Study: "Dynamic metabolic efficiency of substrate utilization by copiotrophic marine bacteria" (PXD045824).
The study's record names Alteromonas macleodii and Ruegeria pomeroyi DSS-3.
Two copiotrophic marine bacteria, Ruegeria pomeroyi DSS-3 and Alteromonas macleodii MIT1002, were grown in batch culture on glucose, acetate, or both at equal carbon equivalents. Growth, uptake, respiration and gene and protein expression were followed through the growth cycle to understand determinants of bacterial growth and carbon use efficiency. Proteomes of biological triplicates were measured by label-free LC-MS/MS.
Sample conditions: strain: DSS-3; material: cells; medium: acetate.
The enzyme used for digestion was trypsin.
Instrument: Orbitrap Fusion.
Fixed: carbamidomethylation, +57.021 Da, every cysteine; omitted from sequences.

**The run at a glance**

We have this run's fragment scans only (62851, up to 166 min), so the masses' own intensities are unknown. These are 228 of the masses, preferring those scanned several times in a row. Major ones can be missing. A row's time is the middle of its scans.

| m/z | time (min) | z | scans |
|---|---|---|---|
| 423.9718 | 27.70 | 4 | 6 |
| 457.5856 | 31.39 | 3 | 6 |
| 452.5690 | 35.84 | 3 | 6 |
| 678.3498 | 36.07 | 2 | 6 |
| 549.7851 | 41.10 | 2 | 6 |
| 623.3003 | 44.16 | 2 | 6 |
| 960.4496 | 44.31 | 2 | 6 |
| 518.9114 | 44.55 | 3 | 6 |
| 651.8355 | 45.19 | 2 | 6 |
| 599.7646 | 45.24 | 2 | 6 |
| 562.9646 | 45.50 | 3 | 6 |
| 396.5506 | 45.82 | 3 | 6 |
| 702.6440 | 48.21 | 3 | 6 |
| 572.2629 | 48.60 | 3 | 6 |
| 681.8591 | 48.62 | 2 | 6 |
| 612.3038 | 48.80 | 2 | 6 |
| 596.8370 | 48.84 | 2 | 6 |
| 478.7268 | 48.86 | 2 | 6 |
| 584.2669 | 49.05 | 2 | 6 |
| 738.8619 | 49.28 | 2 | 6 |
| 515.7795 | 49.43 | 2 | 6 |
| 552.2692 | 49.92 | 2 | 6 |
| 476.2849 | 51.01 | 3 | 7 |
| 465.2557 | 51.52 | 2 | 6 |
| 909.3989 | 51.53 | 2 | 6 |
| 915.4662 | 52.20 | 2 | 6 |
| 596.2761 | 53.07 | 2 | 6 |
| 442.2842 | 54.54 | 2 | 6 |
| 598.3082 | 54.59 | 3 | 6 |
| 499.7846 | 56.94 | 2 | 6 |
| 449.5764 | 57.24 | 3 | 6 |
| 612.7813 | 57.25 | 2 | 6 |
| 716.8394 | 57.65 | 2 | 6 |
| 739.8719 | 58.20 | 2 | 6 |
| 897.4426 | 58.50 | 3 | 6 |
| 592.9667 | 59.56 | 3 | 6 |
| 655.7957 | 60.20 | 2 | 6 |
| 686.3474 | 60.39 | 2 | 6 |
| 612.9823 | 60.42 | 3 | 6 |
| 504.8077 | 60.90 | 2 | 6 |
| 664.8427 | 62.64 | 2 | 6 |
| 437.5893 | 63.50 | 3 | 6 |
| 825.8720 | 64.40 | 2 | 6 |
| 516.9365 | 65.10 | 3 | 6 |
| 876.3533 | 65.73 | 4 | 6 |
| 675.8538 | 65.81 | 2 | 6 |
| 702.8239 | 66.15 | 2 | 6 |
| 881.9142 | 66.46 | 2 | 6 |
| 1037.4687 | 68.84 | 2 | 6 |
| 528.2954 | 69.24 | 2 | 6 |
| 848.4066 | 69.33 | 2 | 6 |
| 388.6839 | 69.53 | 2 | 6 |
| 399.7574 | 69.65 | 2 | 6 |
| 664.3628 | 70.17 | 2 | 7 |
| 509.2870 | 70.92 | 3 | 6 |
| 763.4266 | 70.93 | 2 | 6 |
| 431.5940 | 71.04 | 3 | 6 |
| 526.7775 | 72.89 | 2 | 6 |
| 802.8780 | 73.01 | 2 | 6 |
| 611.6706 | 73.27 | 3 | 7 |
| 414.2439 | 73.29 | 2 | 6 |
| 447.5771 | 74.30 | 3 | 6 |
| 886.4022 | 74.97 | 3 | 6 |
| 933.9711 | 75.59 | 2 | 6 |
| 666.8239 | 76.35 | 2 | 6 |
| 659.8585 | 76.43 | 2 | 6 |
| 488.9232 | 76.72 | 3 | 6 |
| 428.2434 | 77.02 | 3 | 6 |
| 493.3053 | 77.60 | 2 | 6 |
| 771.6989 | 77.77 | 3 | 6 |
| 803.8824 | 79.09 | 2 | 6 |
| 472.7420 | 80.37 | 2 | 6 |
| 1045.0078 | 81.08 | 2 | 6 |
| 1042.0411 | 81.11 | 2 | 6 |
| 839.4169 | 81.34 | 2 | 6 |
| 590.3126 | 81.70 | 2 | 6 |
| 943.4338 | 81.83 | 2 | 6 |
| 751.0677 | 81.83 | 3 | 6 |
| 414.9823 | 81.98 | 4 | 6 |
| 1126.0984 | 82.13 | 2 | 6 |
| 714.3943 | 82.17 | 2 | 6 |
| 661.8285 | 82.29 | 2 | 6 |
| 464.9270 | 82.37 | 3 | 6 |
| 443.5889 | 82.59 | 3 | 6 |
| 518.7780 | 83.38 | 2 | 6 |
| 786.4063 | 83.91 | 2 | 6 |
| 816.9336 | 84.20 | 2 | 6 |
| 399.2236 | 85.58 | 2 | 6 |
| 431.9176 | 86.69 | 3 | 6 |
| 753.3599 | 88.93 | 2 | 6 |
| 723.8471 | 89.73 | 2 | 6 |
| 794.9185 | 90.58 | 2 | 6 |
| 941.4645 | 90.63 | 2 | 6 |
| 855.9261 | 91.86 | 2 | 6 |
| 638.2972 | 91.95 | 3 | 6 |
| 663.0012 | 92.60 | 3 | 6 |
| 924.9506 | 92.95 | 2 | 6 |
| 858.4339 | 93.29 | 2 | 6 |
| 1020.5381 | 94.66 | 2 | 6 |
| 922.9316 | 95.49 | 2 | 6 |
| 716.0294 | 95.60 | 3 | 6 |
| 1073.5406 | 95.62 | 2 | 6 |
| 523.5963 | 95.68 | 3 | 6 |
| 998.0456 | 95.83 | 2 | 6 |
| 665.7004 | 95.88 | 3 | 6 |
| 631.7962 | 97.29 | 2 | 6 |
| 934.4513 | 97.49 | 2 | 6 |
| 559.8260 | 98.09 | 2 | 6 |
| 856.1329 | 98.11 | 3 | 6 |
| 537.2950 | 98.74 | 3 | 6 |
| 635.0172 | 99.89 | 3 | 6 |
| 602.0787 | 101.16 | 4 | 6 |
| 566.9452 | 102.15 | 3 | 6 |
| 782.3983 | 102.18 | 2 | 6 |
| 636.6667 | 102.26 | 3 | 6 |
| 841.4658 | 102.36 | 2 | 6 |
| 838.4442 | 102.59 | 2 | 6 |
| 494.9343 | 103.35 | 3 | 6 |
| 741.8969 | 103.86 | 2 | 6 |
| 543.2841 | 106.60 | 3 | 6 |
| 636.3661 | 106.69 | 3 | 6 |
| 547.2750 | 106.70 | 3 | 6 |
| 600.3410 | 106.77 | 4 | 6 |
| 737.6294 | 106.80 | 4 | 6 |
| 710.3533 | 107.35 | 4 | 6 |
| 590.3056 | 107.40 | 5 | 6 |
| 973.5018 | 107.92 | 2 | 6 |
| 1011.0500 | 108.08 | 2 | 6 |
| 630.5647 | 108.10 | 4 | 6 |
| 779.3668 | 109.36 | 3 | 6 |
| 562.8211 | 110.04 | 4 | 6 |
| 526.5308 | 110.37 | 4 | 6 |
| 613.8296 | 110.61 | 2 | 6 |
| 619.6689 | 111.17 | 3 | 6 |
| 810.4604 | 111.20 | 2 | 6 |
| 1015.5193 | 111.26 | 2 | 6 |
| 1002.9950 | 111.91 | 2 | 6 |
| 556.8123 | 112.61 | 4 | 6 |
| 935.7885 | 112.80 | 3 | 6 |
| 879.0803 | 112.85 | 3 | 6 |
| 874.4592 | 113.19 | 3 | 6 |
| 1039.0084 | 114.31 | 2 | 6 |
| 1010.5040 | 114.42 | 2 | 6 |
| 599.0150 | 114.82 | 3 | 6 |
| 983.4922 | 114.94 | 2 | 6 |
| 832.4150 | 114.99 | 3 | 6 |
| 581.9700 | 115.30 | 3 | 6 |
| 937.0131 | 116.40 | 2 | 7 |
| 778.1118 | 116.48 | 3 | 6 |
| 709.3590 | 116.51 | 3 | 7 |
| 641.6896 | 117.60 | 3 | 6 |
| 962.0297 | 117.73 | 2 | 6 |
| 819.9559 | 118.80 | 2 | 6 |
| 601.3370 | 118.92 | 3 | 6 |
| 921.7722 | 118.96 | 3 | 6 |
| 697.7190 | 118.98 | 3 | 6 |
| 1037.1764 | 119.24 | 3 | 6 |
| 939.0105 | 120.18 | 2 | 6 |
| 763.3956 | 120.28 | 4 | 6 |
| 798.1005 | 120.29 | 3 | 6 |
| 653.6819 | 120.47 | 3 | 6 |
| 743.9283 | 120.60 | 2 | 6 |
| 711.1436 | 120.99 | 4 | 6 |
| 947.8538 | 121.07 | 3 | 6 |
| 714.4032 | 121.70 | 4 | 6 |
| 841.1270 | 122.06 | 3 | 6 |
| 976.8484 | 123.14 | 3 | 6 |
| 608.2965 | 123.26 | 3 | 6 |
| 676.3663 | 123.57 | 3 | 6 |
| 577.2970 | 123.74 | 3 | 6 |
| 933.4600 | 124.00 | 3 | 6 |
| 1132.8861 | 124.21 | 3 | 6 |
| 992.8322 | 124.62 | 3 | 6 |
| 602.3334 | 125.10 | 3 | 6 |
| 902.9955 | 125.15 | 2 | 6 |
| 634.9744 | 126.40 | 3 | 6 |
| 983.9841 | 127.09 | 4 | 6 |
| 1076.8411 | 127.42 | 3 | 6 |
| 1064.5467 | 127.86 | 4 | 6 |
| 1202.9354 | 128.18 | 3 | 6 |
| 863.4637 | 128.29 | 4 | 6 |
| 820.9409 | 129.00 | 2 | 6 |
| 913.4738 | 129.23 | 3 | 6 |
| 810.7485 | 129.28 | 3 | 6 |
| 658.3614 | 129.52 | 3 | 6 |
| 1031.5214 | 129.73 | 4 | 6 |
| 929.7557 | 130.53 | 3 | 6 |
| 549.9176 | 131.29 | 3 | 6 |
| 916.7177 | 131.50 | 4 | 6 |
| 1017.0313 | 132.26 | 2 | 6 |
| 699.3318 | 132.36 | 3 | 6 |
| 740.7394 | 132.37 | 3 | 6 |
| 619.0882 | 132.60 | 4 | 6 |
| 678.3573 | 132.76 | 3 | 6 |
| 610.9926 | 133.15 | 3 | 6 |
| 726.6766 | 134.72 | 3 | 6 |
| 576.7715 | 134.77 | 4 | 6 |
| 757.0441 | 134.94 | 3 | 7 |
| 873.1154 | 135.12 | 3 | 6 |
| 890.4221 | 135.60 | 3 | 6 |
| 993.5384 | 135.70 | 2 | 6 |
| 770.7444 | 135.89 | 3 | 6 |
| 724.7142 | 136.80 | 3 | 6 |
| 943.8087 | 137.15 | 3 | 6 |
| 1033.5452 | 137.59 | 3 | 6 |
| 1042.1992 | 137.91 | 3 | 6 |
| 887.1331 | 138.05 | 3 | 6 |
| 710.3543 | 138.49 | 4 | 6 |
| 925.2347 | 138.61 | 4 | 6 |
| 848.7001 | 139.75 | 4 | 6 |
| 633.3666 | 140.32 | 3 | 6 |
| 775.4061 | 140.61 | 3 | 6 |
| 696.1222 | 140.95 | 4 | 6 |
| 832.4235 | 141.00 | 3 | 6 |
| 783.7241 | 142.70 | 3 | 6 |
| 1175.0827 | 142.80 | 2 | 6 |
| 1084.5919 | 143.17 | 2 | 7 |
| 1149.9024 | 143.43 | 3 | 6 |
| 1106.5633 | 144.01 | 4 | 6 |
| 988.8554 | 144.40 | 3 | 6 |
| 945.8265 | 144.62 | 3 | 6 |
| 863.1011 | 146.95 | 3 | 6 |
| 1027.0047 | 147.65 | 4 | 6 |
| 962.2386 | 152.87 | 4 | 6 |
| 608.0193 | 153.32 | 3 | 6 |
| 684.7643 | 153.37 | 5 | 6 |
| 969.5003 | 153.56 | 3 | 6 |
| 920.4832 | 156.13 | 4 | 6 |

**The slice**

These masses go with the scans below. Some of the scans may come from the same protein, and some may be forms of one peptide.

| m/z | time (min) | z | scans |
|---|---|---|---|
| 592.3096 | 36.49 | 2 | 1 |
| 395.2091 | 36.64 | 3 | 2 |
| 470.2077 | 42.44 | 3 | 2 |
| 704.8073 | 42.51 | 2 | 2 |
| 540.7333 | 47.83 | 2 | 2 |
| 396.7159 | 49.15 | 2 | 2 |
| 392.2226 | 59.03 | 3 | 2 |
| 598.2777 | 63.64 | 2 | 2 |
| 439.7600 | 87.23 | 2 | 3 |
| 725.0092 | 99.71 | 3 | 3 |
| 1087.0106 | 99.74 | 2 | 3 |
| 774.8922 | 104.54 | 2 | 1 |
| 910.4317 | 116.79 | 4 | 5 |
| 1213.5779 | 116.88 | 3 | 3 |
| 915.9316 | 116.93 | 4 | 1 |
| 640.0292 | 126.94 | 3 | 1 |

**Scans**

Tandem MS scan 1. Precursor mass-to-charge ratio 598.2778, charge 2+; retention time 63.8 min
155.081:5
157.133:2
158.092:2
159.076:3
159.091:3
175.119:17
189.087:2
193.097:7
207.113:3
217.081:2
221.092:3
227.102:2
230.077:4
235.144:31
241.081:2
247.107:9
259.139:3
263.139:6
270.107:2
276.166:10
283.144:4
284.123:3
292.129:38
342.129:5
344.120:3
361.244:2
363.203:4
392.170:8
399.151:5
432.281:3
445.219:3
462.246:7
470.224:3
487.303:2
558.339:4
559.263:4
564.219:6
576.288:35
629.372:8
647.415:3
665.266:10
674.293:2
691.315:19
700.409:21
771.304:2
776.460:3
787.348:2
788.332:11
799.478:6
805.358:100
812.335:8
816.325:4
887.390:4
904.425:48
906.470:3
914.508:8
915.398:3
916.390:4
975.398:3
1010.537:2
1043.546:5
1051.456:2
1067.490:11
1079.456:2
Peak identities:
  175.119 y1 +R
  276.166 y2 +T
  462.246 y3 +W
  576.288 y4 +N
  691.315 y5 +D
  805.358 y6 +N
  904.425 y7 +V
  1067.490 y8 +Y
  292.129 b3 +GAY
  158.092 y1-NH3
  259.139 y2-NH3
  445.219 y3-NH3
  559.263 y4-NH3
  674.293 y5-NH3
  787.348 y6-H2O
  788.332 y6-NH3
  230.077 internal ND
  235.144 internal YV-CO
  263.139 internal YV
  344.120 internal NDN
  159.091 imm(W)
Best hit: GAYVNDNWTR [0.99]
Probable second peptide in the scan: GYYFTGDGCR, charge 2, m/z 598.24; its peaks: b2 221.092, y3 392.170, y5 564.219, y6 665.266, y7 812.335, y8 975.398

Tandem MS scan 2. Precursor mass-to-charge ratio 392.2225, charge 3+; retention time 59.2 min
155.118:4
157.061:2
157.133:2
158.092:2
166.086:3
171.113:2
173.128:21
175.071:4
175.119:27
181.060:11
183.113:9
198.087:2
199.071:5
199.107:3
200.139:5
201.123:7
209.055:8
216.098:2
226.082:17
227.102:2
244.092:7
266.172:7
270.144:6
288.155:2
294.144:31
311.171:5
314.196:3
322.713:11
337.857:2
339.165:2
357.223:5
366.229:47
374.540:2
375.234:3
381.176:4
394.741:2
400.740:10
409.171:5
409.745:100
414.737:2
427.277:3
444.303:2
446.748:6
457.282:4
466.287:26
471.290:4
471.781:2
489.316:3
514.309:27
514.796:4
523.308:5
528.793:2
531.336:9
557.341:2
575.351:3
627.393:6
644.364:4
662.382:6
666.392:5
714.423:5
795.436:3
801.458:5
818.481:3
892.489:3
Peak identities:
  175.119 y1 +R
  444.303 y3 +LR
  531.336 y4 +S
  266.172 y4 2+
  322.713 y5 2+ +I
  366.229 y6 2+ +S
  818.481 y7 +S
  409.745 y7 2+
  466.287 y8 2+ +I
  523.308 y9 2+ +N
  244.092 b2 +EN
  158.092 y1-NH3
  314.196 y2-NH3
  427.277 y3-NH3
  514.309 y4-NH3
  627.393 y5-NH3
  714.423 y6-NH3
  357.223 y6-H2O 2+
  801.458 y7-NH3
  400.740 y7-H2O 2+
  457.282 y8-H2O 2+
  514.796 y9-NH3 2+
  226.082 b2-H2O
  339.165 b3-H2O
  216.098 a2
  157.061 internal SS-H2O
  173.128 internal IS-CO
  175.071 internal SS
  183.113 internal IS-H2O
  201.123 internal IS
  270.144 internal ISS-H2O
  288.155 internal ISS
Best hit: ENISSISLRR [0.99]

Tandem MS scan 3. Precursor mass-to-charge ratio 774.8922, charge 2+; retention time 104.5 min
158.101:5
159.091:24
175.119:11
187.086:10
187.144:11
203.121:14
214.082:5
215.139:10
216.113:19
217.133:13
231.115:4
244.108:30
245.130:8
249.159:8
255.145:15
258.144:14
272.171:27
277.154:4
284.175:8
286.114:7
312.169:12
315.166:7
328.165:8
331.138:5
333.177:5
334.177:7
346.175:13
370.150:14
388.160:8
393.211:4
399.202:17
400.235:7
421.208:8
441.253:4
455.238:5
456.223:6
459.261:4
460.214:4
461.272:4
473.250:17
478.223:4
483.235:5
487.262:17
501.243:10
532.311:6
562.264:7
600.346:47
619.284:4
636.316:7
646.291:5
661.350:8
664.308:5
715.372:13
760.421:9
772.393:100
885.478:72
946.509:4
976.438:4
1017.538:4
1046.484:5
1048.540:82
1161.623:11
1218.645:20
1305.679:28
Peak identities:
  175.119 y1 +R
  272.171 y2 +P
  487.262 y4 +SQ
  600.346 y5 +I
  715.372 y6 +D
  772.393 y7 +G
  885.478 y8 +I
  1048.540 y9 +Y
  1161.623 y10 +L
  1218.645 y11 +G
  1305.679 y12 +S
  244.108 b2 +GW
  331.138 b3 +S
  388.160 b4 +G
  501.243 b5 +L
  664.308 b6 +Y
  255.145 y2-NH3
  370.150 b4-H2O
  483.235 b5-H2O
  646.291 b6-H2O
  216.113 a2
  473.250 a5
  636.316 a6
  249.159 internal LY-CO
  258.144 internal SGL
  277.154 internal LY
  334.177 internal GLY
  421.208 internal SGLY
  159.091 imm(W)
Best hit: GWSGLYIGDISQPR [0.99]

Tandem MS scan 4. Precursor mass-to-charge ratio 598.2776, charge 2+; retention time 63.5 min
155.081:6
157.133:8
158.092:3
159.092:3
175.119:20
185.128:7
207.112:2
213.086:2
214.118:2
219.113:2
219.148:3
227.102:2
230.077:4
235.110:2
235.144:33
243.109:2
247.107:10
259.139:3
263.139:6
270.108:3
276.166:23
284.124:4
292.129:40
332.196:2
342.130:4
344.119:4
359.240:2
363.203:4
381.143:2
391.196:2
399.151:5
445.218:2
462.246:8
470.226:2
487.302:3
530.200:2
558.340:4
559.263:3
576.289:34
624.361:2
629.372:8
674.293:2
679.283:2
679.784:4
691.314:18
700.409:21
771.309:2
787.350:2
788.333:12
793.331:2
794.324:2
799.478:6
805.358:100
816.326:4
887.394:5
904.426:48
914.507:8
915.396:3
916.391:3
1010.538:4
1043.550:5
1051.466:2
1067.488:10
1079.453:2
The same precursor as scan 1 and at about the same time. Recurring here: that scan's y1, y2, y3, y4, y5, y6, y7 and y8.
Peak identities:
  175.119 y1 +R
  276.166 y2 +T
  462.246 y3 +W
  576.289 y4 +N
  691.314 y5 +D
  805.358 y6 +N
  904.426 y7 +V
  1067.488 y8 +Y
  292.129 b3 +GAY
  391.196 b4 +V
  158.092 y1-NH3
  259.139 y2-NH3
  445.218 y3-NH3
  559.263 y4-NH3
  674.293 y5-NH3
  787.350 y6-H2O
  788.333 y6-NH3
  887.394 y7-NH3
  363.203 a4
  207.112 internal AY-CO
  214.118 internal VN
  230.077 internal ND
  235.110 internal AY
  235.144 internal YV-CO
  263.139 internal YV
  344.119 internal NDN
  530.200 internal NDNW
  159.092 imm(W)
Best hit: GAYVNDNWTR [0.99]

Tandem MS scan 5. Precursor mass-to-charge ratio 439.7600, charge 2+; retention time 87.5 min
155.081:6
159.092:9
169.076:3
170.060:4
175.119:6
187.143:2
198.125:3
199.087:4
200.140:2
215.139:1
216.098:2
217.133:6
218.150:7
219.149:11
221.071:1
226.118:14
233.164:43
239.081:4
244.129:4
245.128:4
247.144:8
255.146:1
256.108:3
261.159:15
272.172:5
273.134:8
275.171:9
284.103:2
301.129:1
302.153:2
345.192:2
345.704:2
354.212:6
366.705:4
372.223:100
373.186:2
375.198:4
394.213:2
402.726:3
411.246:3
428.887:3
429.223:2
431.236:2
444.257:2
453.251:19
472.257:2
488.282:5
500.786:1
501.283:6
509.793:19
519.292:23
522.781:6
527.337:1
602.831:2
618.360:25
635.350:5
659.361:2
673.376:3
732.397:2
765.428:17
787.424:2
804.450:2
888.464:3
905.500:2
Peak identities:
  218.150 y2 +AK
  275.171 y3 +G
  372.223 y4 +P
  519.292 y5 +F
  618.360 y6 +V
  765.428 y7 +F
  261.159 b2 +IF
  200.140 y2-H2O
  354.212 y4-H2O
  233.164 a2
  155.081 internal PG
  217.133 internal FP-CO
  219.149 internal FV-CO
  226.118 internal PGA
  245.128 internal FP
  247.144 internal FV
  373.186 internal FPGA
  394.213 internal FVF
Best hit: IFVFPGAK [0.99]

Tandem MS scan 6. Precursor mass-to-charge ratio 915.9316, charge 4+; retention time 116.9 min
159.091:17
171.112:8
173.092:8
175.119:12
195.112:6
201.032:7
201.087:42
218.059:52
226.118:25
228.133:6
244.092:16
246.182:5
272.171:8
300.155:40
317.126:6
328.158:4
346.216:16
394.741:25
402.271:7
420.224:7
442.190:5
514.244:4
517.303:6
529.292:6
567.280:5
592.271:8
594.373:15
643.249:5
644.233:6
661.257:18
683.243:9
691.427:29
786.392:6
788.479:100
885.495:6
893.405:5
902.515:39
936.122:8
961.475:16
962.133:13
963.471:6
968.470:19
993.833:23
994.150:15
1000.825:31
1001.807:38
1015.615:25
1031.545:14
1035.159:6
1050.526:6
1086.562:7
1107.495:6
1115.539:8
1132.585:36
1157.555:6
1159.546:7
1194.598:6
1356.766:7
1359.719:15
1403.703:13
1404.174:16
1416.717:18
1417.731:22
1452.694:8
Peak identities:
  175.119 y1 +R
  272.171 y2 +P
  594.373 y5 +PPK
  691.427 y6 +P
  346.216 y6 2+
  788.479 y7 +P
  394.741 y7 2+
  902.515 y8 +N
  1015.615 y9 +L
  1356.766 y12 +NNI
  936.122 y25 3+
  968.470 y26 3+ +P
  1000.825 y27 3+ +P
  1115.539 y30 3+ +DQT
  218.059 b2 +GC
  317.126 b3 +V
  661.257 b6 +DQT
  885.495 y8-NH3
  643.249 b6-H2O
  644.233 b6-NH3
  173.092 internal AE-CO
  195.112 internal PP
  201.087 internal AE
  226.118 internal PQ
  228.133 internal NI
  244.092 internal DQ
  420.224 internal PPPQ
  442.190 internal DQTP
  514.244 internal WVNN
  159.091 imm(W)
Best hit: GCVDQTPPPQGDGCAEAQEWVNNILNPPPPKPR with a sodium ion in place of a proton (+21.982 Da) (unlocalised) [0.40]; other [0.60]

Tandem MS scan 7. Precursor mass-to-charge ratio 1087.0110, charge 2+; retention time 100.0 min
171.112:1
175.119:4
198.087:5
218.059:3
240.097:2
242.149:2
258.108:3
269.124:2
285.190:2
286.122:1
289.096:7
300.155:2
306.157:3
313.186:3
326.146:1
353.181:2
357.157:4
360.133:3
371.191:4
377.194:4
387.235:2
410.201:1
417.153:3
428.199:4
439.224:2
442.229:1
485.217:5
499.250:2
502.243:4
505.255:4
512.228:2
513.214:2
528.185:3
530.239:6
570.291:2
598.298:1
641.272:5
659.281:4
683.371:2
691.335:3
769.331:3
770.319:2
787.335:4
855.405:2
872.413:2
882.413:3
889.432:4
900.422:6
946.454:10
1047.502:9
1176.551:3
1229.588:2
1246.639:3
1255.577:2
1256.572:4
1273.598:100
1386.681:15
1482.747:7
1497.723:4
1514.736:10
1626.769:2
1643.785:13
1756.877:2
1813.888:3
Peak identities:
  175.119 y1 +R
  306.157 y2 +M
  377.194 y3 +A
  505.255 y4 +Q
  691.335 y5 +W
  889.432 y7 +PT
  946.454 y8 +G
  1047.502 y9 +T
  1176.551 y10 +E
  1273.598 y11 +P
  1386.681 y12 +L
  1514.736 y13 +Q
  1643.785 y14 +E
  1756.877 y15 +L
  1813.888 y16 +G
  218.059 b2 +GC
  289.096 b3 +A
  360.133 b4 +A
  417.153 b5 +G
  530.239 b6 +L
  659.281 b7 +E
  787.335 b8 +Q
  900.422 b9 +L
  872.413 y7-NH3
  1255.577 y11-H2O
  1256.572 y11-NH3
  1497.723 y13-NH3
  1626.769 y14-NH3
  512.228 b6-H2O
  641.272 b7-H2O
  769.331 b8-H2O
  770.319 b8-NH3
  882.413 b9-H2O
  502.243 a6
  171.112 internal GL
  240.097 internal EQ-H2O
  242.149 internal QL
  258.108 internal EQ
  300.155 internal GLE
  313.186 internal AAGL
  353.181 internal LEQ-H2O
  371.191 internal LEQ
Best hit: GCAAGLEQLPETGPTWQAMR [0.99]

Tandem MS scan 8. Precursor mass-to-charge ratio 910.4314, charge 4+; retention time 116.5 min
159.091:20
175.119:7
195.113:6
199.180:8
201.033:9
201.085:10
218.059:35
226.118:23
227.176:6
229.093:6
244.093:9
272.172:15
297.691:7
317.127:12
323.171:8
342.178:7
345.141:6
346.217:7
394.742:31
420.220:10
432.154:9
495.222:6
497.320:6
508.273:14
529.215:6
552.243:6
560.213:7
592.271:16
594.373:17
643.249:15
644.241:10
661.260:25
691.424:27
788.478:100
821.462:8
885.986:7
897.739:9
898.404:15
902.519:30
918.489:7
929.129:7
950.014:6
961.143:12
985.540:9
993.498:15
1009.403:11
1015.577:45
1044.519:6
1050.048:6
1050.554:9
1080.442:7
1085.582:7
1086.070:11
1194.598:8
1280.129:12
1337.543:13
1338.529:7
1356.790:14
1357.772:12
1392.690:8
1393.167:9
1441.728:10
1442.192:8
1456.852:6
Peak identities:
  175.119 y1 +R
  272.172 y2 +P
  497.320 y4 +PK
  594.373 y5 +P
  297.691 y5 2+
  691.424 y6 +P
  346.217 y6 2+
  788.478 y7 +P
  394.742 y7 2+
  902.519 y8 +N
  821.462 y14 2+
  885.986 y15 2+ +E
  950.014 y16 2+ +Q
  985.540 y17 2+ +A
  1050.048 y18 2+ +E
  1085.582 y19 2+ +A
  1280.129 y23 2+
  1392.690 y25 2+ +PQ
  961.143 y26 3+ +P
  993.498 y27 3+ +P
  218.059 b2 +GC
  317.127 b3 +V
  432.154 b4 +D
  560.213 b5 +Q
  661.260 b6 +T
  643.249 b6-H2O
  644.241 b6-NH3
  195.113 internal PP
  199.180 internal IL-CO
  201.085 internal AE
  226.118 internal PQ
  227.176 internal IL
  229.093 internal NN
  244.093 internal DQ
  323.171 internal PPQ
  342.178 internal NNI
  345.141 internal DQT
  495.222 internal PPQGD
  552.243 internal PPQGDG
  592.271 internal PPPQGD
  159.091 imm(W)
  1050.554 y18 2+ iso1
Best hit: GCVDQTPPPQGDGCAEAQEWVNNILNPPPPKPR [0.99]

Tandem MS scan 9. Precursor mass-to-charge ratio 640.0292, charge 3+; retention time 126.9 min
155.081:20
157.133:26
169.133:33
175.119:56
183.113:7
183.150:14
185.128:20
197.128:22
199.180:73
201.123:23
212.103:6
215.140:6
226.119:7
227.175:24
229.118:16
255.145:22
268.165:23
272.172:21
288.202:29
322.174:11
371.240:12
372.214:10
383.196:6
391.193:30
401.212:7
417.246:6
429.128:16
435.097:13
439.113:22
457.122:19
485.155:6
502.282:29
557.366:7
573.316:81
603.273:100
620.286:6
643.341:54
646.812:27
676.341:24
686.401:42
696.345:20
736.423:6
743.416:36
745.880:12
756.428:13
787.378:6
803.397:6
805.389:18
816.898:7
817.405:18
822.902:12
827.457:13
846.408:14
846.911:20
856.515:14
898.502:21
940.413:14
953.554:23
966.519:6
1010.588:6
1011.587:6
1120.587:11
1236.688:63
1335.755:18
Peak identities:
  175.119 y1 +R
  743.416 y6
  372.214 y6 2+
  856.515 y7 +L
  953.554 y8 +P
  185.128 b2 +AL
  157.133 a2
Best hit: ALVEDGIPVAPLPFLPNR [0.85]; other [0.15]
Probable second peptide in the scan: ATGPVVIEAAGPGLLAMVPR, charge 3, m/z 640.36; its peaks: y2 272.172, y3 371.240, y4 502.282, y5 573.316, y6 686.401, b11 966.519, y10 1010.588

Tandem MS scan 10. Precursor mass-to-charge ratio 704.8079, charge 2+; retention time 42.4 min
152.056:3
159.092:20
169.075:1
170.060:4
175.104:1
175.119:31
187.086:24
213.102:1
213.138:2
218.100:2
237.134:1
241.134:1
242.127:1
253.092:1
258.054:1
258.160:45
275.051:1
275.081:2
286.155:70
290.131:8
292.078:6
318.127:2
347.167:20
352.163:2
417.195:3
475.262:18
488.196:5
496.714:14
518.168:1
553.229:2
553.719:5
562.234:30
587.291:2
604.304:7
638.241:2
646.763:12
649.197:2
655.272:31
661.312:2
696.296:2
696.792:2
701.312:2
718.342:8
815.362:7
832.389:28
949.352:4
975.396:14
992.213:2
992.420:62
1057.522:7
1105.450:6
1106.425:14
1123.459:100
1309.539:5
Peak identities:
  175.119 y1 +R
  347.167 y3 +GD
  475.262 y4 +K
  604.304 y5 +E
  718.342 y6 +N
  832.389 y7 +N
  992.420 y8 +C
  496.714 y8 2+
  1123.459 y9 +M
  562.234 y9 2+
  1309.539 y10 +W
  655.272 y10 2+
  286.155 b2 +VW
  417.195 b3 +M
  815.362 y7-NH3
  975.396 y8-NH3
  488.196 y8-NH3 2+
  1105.450 y9-H2O
  1106.425 y9-NH3
  553.229 y9-H2O 2+
  553.719 y9-NH3 2+
  646.763 y10-NH3 2+
  258.160 a2
  696.296 precursor-NH3 2+
  275.081 internal CN
  290.131 internal WM-CO
  292.078 internal MC
  318.127 internal WM
  518.168 internal CNNE
  159.092 imm(W)
  696.792 precursor-NH3 2+ iso1
Best hit: VWMCNNEKGDR [0.99]

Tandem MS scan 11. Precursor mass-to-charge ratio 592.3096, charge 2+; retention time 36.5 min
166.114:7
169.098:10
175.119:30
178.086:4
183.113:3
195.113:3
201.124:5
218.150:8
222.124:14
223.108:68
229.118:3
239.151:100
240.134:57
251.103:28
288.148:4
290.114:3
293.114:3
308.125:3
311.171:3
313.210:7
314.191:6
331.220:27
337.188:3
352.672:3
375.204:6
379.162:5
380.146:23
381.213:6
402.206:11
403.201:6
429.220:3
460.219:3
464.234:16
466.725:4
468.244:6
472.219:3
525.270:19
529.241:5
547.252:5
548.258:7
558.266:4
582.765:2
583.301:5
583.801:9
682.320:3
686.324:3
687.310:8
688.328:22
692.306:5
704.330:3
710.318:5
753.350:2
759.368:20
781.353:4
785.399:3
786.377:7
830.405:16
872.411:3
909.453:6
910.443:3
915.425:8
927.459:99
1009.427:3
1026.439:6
Peak identities:
  218.150 y2 +AK
  381.213 y3 +Y
  468.244 y4 +S
  525.270 y5 +G
  688.328 y6 +Y
  759.368 y7 +A
  830.405 y8 +A
  927.459 y9 +P
  464.234 y9 2+
  402.206 b8 2+
  201.124 y2-NH3
  909.453 y9-H2O
  239.151 b2-H2O
  240.134 b2-NH3
  337.188 b3-NH3
  785.399 b8-H2O
  786.377 b8-NH3
  583.301 precursor-H2O 2+
  583.801 precursor-NH3 2+
  169.098 internal PA
  223.108 internal SY-CO
  251.103 internal SY
  290.114 internal YGS-H2O
  308.125 internal YGS
  379.162 internal AYGS
  403.201 internal PAAY
  460.219 internal PAAYG
  547.252 internal PAAYGS
Best hit: QKPAAYGSYAK [0.99]

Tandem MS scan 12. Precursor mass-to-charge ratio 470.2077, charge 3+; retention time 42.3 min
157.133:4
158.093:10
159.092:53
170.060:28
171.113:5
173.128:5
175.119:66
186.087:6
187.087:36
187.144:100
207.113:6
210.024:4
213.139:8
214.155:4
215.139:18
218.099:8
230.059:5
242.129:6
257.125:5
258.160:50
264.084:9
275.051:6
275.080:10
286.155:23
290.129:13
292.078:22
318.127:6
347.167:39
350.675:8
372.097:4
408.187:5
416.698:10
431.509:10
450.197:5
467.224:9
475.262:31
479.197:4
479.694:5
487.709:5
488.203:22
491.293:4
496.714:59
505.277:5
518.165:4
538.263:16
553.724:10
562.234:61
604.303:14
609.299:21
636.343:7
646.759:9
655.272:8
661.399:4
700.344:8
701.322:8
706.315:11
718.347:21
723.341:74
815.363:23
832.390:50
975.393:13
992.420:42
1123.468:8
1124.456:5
The same neutral mass as scan 10, in a different charge state and at about the same time. Shared peaks include scan 10's y5, y6, y7, y8, y8 2+, y9, y9 2+ and y10 2+.
Peak identities:
  175.119 y1 +R
  347.167 y3 +GD
  475.262 y4 +K
  604.303 y5 +E
  718.347 y6 +N
  832.390 y7 +N
  416.698 y7 2+
  992.420 y8 +C
  496.714 y8 2+
  1123.468 y9 +M
  562.234 y9 2+
  655.272 y10 2+ +W
  286.155 b2 +VW
  158.093 y1-NH3
  701.322 y6-NH3
  350.675 y6-H2O 2+
  815.363 y7-NH3
  408.187 y7-NH3 2+
  975.393 y8-NH3
  487.709 y8-H2O 2+
  488.203 y8-NH3 2+
  553.724 y9-NH3 2+
  646.759 y10-NH3 2+
  258.160 a2
  264.084 internal MC-CO
  275.080 internal CN
  290.129 internal WM-CO
  292.078 internal MC
  318.127 internal WM
  518.165 internal CNNE
  159.092 imm(W)
Best hit: VWMCNNEKGDR [0.99]
Probable second peptide in the scan: TLNAAYER, charge 2, m/z 469.24; its peaks: b2 215.139, y3 467.224, y4 538.263, y5 609.299, y6 723.341

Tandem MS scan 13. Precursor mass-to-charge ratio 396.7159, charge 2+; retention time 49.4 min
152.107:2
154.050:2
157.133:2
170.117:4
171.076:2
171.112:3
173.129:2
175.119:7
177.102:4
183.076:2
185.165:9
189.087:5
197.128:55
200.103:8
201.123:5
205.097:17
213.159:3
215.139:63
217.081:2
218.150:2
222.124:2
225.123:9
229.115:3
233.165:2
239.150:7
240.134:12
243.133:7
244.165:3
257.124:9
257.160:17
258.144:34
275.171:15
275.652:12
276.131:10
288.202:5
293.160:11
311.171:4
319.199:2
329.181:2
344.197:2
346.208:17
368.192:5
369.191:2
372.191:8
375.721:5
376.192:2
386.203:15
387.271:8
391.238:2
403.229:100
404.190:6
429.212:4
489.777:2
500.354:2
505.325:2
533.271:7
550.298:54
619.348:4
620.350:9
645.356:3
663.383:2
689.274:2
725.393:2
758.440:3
Peak identities:
  275.171 y2 +QK
  346.208 y3 +A
  403.229 y4 +G
  550.298 y5 +F
  275.652 y5 2+
  663.383 y6 +L
  243.133 b2 +EL
  257.160 y2-H2O
  258.144 y2-NH3
  329.181 y3-NH3
  386.203 y4-NH3
  533.271 y5-NH3
  225.123 b2-H2O
  372.191 b3-H2O
  429.212 b4-H2O
  215.139 a2
  177.102 internal FG-CO
  200.103 internal AQ
  205.097 internal FG
  257.124 internal GAQ
  404.190 internal FGAQ
Best hit: ELFGAQK [0.99]

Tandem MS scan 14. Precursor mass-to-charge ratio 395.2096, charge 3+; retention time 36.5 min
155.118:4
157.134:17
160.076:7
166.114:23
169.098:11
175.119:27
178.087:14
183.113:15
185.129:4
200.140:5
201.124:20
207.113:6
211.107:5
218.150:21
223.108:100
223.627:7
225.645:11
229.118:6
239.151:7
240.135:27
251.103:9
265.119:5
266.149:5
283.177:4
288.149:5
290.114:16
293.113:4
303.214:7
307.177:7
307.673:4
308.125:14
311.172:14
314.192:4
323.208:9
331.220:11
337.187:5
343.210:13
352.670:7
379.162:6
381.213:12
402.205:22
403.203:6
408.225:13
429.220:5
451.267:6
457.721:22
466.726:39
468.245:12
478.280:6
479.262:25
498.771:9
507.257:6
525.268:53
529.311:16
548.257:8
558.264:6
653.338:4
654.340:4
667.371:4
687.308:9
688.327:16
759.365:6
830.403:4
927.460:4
The same neutral mass as scan 11, at another charge and at about the same time. Shared peaks include that scan's y2, y3, y4, y5, y6, y7, y8 and y9.
Peak identities:
  218.150 y2 +AK
  381.213 y3 +Y
  468.245 y4 +S
  525.268 y5 +G
  688.327 y6 +Y
  759.365 y7 +A
  830.403 y8 +A
  927.460 y9 +P
  402.205 b8 2+
  200.140 y2-H2O
  201.124 y2-NH3
  507.257 y5-H2O
  239.151 b2-H2O
  240.135 b2-NH3
  337.187 b3-NH3
  169.098 b3-NH3 2+
  408.225 b4-NH3
  478.280 b5-H2O
  479.262 b5-NH3
  290.114 internal YGS-H2O
  308.125 internal YGS
  379.162 internal AYGS
Best hit: QKPAAYGSYAK [0.99]

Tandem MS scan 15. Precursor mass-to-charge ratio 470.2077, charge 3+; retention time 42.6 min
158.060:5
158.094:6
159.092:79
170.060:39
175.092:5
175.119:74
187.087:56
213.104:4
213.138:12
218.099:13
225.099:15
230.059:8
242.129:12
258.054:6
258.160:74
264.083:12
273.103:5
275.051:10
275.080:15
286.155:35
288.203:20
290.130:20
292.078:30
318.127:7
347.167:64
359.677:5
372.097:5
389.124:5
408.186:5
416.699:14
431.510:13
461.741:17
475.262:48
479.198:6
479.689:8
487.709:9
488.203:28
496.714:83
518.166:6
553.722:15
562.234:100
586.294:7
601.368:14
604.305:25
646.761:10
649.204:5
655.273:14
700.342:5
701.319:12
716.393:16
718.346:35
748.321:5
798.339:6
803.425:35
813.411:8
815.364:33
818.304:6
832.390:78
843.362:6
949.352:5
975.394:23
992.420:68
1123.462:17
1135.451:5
The same precursor as scan 12 and at about the same time. Recurring here: scan 12's y6, y7, y7 2+, y8, y8 2+, y9, y9 2+ and y10 2+.
Peak identities:
  175.119 y1 +R
  347.167 y3 +GD
  475.262 y4 +K
  604.305 y5 +E
  718.346 y6 +N
  359.677 y6 2+
  832.390 y7 +N
  416.699 y7 2+
  992.420 y8 +C
  496.714 y8 2+
  1123.462 y9 +M
  562.234 y9 2+
  655.273 y10 2+ +W
  286.155 b2 +VW
  158.094 y1-NH3
  586.294 y5-H2O
  700.342 y6-H2O
  701.319 y6-NH3
  815.364 y7-NH3
  408.186 y7-NH3 2+
  975.394 y8-NH3
  487.709 y8-H2O 2+
  488.203 y8-NH3 2+
  553.722 y9-NH3 2+
  646.761 y10-NH3 2+
  258.160 a2
  264.083 internal MC-CO
  275.080 internal CN
  290.130 internal WM-CO
  292.078 internal MC
  318.127 internal WM
  389.124 internal CNN
  518.166 internal CNNE
  159.092 imm(W)
Best hit: VWMCNNEKGDR [0.99]

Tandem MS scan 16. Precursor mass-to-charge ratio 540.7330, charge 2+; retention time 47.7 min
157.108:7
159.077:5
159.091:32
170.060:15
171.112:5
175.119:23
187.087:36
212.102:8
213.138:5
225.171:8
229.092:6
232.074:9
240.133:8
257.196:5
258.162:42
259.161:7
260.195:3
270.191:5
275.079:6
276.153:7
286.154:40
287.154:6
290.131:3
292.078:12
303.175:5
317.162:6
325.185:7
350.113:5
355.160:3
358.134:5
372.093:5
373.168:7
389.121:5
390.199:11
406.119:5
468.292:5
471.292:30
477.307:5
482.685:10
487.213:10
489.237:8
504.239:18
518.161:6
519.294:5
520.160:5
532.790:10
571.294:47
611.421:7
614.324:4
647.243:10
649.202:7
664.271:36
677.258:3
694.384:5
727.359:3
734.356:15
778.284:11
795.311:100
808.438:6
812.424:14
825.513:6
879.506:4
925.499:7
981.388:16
Against scan 10, the neutral mass is about 328.15 Da lighter. The peaks in common include scan 10's b2. Shifted by that mass: that scan's y5 to 276.153 (y2 here), y6 to 390.199 (y3 here), y7 to 504.239 (y4 here), y8 to 664.271 (y5 here), y9 to 795.311 (y6 here).
Peak identities:
  276.153 y2 +EK
  390.199 y3 +N
  504.239 y4 +N
  664.271 y5 +C
  795.311 y6 +M
  981.388 y7 +W
  286.154 b2 +VW
  373.168 y3-NH3
  487.213 y4-NH3
  647.243 y5-NH3
  778.284 y6-NH3
  482.685 y7-NH3 2+
  258.162 a2
  229.092 internal NN
  275.079 internal CN
  292.078 internal MC
  358.134 internal NNE
  389.121 internal CNN
  406.119 internal MCN
  520.160 internal MCNN
  159.091 imm(W)
Best hit: VWMCNNEK [0.99]
Probable second peptide in the scan: RLPTPENVR, charge 2, m/z 541.31; its peaks: y1 175.119, b2 270.191, b4 468.292, y5 614.324, b6 694.384, y7 812.424

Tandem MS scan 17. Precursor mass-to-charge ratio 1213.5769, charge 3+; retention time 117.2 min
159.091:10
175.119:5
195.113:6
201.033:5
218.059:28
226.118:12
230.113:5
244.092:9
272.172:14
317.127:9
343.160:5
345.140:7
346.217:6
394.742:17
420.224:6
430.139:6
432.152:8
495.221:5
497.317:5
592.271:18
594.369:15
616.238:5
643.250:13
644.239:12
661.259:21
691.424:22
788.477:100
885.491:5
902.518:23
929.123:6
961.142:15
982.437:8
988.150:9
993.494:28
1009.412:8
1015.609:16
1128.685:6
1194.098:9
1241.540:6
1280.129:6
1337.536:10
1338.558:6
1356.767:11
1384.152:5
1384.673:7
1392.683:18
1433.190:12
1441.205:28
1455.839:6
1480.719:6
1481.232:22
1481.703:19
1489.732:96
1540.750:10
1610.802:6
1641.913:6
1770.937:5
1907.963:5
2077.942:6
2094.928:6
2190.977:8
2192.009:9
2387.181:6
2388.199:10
The same neutral mass as scan 8, in a different charge state. Recurring here: that scan's y5, y6, y6 2+, y7, y7 2+, y8, y23 2+ and y25 2+.
Peak identities:
  175.119 y1 +R
  272.172 y2 +P
  497.317 y4 +PK
  594.369 y5 +P
  691.424 y6 +P
  346.217 y6 2+
  788.477 y7 +P
  394.742 y7 2+
  902.518 y8 +N
  1015.609 y9 +L
  1128.685 y10 +I
  1356.767 y12 +NN
  1455.839 y13 +V
  1641.913 y14 +W
  1770.937 y15 +E
  2387.181 y21
  1194.098 y21 2+
  1280.129 y23 2+ +GD
  1392.683 y25 2+ +PQ
  1441.205 y26 2+ +P
  1489.732 y27 2+ +P
  218.059 b2 +GC
  317.127 b3 +V
  432.152 b4 +D
  661.259 b6 +QT
  885.491 y8-NH3
  1384.152 y25-NH3 2+
  1480.719 y27-H2O 2+
  1481.232 y27-NH3 2+
  643.250 b6-H2O
  644.239 b6-NH3
  195.113 internal PP
  226.118 internal PQ
  230.113 internal QT
  244.092 internal DQ
  343.160 internal VDQ
  345.140 internal DQT
  420.224 internal PPPQ
  495.221 internal PPQGD
  592.271 internal PPPQGD
  159.091 imm(W)
  2388.199 y21 iso1
Best hit: GCVDQTPPPQGDGCAEAQEWVNNILNPPPPKPR [0.99]

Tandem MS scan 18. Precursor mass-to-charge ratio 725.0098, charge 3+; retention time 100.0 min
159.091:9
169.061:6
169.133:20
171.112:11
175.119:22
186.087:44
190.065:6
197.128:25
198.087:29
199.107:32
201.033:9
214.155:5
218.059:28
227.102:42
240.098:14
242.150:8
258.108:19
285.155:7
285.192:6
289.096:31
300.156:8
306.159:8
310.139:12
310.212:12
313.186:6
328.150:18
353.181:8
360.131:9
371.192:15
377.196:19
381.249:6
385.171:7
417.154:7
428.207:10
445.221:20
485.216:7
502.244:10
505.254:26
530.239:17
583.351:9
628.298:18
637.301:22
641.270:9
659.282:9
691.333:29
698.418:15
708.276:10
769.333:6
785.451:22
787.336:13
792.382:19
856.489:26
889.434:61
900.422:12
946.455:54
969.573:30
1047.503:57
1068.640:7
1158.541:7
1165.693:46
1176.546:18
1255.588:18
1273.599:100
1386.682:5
The same neutral mass as scan 7, at another charge and at about the same time. Shared peaks include scan 7's y4, y5, y7, y8, y9, y10, y11 and y12.
Peak identities:
  175.119 y1 +R
  306.159 y2 +M
  377.196 y3 +A
  505.254 y4 +Q
  691.333 y5 +W
  792.382 y6 +T
  889.434 y7 +P
  445.221 y7 2+
  946.455 y8 +G
  1047.503 y9 +T
  1176.546 y10 +E
  1273.599 y11 +P
  637.301 y11 2+
  1386.682 y12 +L
  218.059 b2 +GC
  289.096 b3 +A
  360.131 b4 +A
  417.154 b5 +G
  530.239 b6 +L
  659.282 b7 +E
  787.336 b8 +Q
  900.422 b9 +L
  1158.541 y10-H2O
  1255.588 y11-H2O
  628.298 y11-H2O 2+
  641.270 b7-H2O
  769.333 b8-H2O
  190.065 a2
  502.244 a6
  171.112 internal GL
  199.107 internal PT
  214.155 internal QL-CO
  227.102 internal PE
  240.098 internal EQ-H2O
  242.150 internal QL
  258.108 internal EQ
  300.156 internal GLE
  310.139 internal PET-H2O
  313.186 internal AAGL
  328.150 internal PET
  353.181 internal LEQ-H2O
  371.192 internal LEQ
  385.171 internal PETG
  159.091 imm(W)
Best hit: GCAAGLEQLPETGPTWQAMR [0.99]

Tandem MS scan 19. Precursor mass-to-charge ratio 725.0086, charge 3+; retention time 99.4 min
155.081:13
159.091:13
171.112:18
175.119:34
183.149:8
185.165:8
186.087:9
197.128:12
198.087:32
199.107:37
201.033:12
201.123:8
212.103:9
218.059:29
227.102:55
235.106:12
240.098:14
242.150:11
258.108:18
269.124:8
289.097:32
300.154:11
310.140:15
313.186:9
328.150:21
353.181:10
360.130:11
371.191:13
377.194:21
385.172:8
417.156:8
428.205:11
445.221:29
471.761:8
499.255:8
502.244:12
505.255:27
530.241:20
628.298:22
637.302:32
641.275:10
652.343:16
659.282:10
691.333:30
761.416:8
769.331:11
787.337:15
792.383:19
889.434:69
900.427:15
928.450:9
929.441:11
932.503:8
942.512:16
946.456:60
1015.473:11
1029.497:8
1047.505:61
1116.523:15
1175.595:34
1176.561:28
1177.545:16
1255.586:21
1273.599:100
Same neutral mass as scan 7, in a different charge state. Shared peaks include that scan's y1, y3, y4, y5, y7, y8, y9 and y11.
Peak identities:
  175.119 y1 +R
  377.194 y3 +AM
  505.255 y4 +Q
  691.333 y5 +W
  792.383 y6 +T
  889.434 y7 +P
  445.221 y7 2+
  946.456 y8 +G
  1047.505 y9 +T
  1273.599 y11 +PE
  637.302 y11 2+
  218.059 b2 +GC
  289.097 b3 +A
  360.130 b4 +A
  417.156 b5 +G
  530.241 b6 +L
  659.282 b7 +E
  787.337 b8 +Q
  900.427 b9 +L
  928.450 y8-H2O
  1029.497 y9-H2O
  1255.586 y11-H2O
  628.298 y11-H2O 2+
  641.275 b7-H2O
  769.331 b8-H2O
  502.244 a6
  155.081 internal GP
  171.112 internal GL
  199.107 internal PT
  227.102 internal PE
  240.098 internal EQ-H2O
  242.150 internal QL
  258.108 internal EQ
  300.154 internal GLE
  310.140 internal PET-H2O
  313.186 internal AAGL
  328.150 internal PET
  353.181 internal LEQ-H2O
  371.191 internal LEQ
  385.172 internal PETG
  159.091 imm(W)
Best hit: GCAAGLEQLPETGPTWQAMR [0.99]

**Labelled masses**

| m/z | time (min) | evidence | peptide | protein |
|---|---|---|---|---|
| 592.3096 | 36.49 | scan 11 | QKPAAYGSYAK | mepA |
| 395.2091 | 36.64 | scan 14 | QKPAAYGSYAK | mepA |
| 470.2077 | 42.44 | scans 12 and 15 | VWMCNNEKGDR | mepA |
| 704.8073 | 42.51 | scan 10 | VWMCNNEKGDR | mepA |
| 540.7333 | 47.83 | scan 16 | VWMCNNEK | mepA |
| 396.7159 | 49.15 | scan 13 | ELFGAQK | mepA |
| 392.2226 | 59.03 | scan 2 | ENISSISLRR | mepA |
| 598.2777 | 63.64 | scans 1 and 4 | GAYVNDNWTR | mepA |
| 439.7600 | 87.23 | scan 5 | IFVFPGAK | mepA |
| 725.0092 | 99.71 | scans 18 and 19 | GCAAGLEQLPETGPTWQAMR | mepA |
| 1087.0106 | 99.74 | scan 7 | GCAAGLEQLPETGPTWQAMR | mepA |
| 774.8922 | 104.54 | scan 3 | GWSGLYIGDISQPR | mepA |
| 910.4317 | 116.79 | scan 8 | GCVDQTPPPQGDGCAEAQEWVNNILNPPPPKPR | mepA |
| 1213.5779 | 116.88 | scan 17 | GCVDQTPPPQGDGCAEAQEWVNNILNPPPPKPR | mepA |
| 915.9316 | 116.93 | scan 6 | GCVDQTPPPQGDGCAEAQEWVNNILNPPPPKPR + a sodium ion in place of a proton (+21.982 Da) (site open) (only a guess) | mepA, if the peptide is right |
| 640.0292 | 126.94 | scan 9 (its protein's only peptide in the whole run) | ALVEDGIPVAPLPFLPNR | DUF1178 family protein (Q5LP00) (rests on one peptide) |

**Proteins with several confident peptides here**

- Scans 1, 2, 3, 4, 5, 7, 8, 10, 11, 12, 13, 14, 15, 16, 17, 18 and 19: 10 peptides of Murein endopeptidase (mepA, Q5LWS6). These scans cover residues 30-36, 41-71, 99-112, 147-156, 159-168, 186-204 and 232-264 of its 293 residues. Scan 6 may belong here too.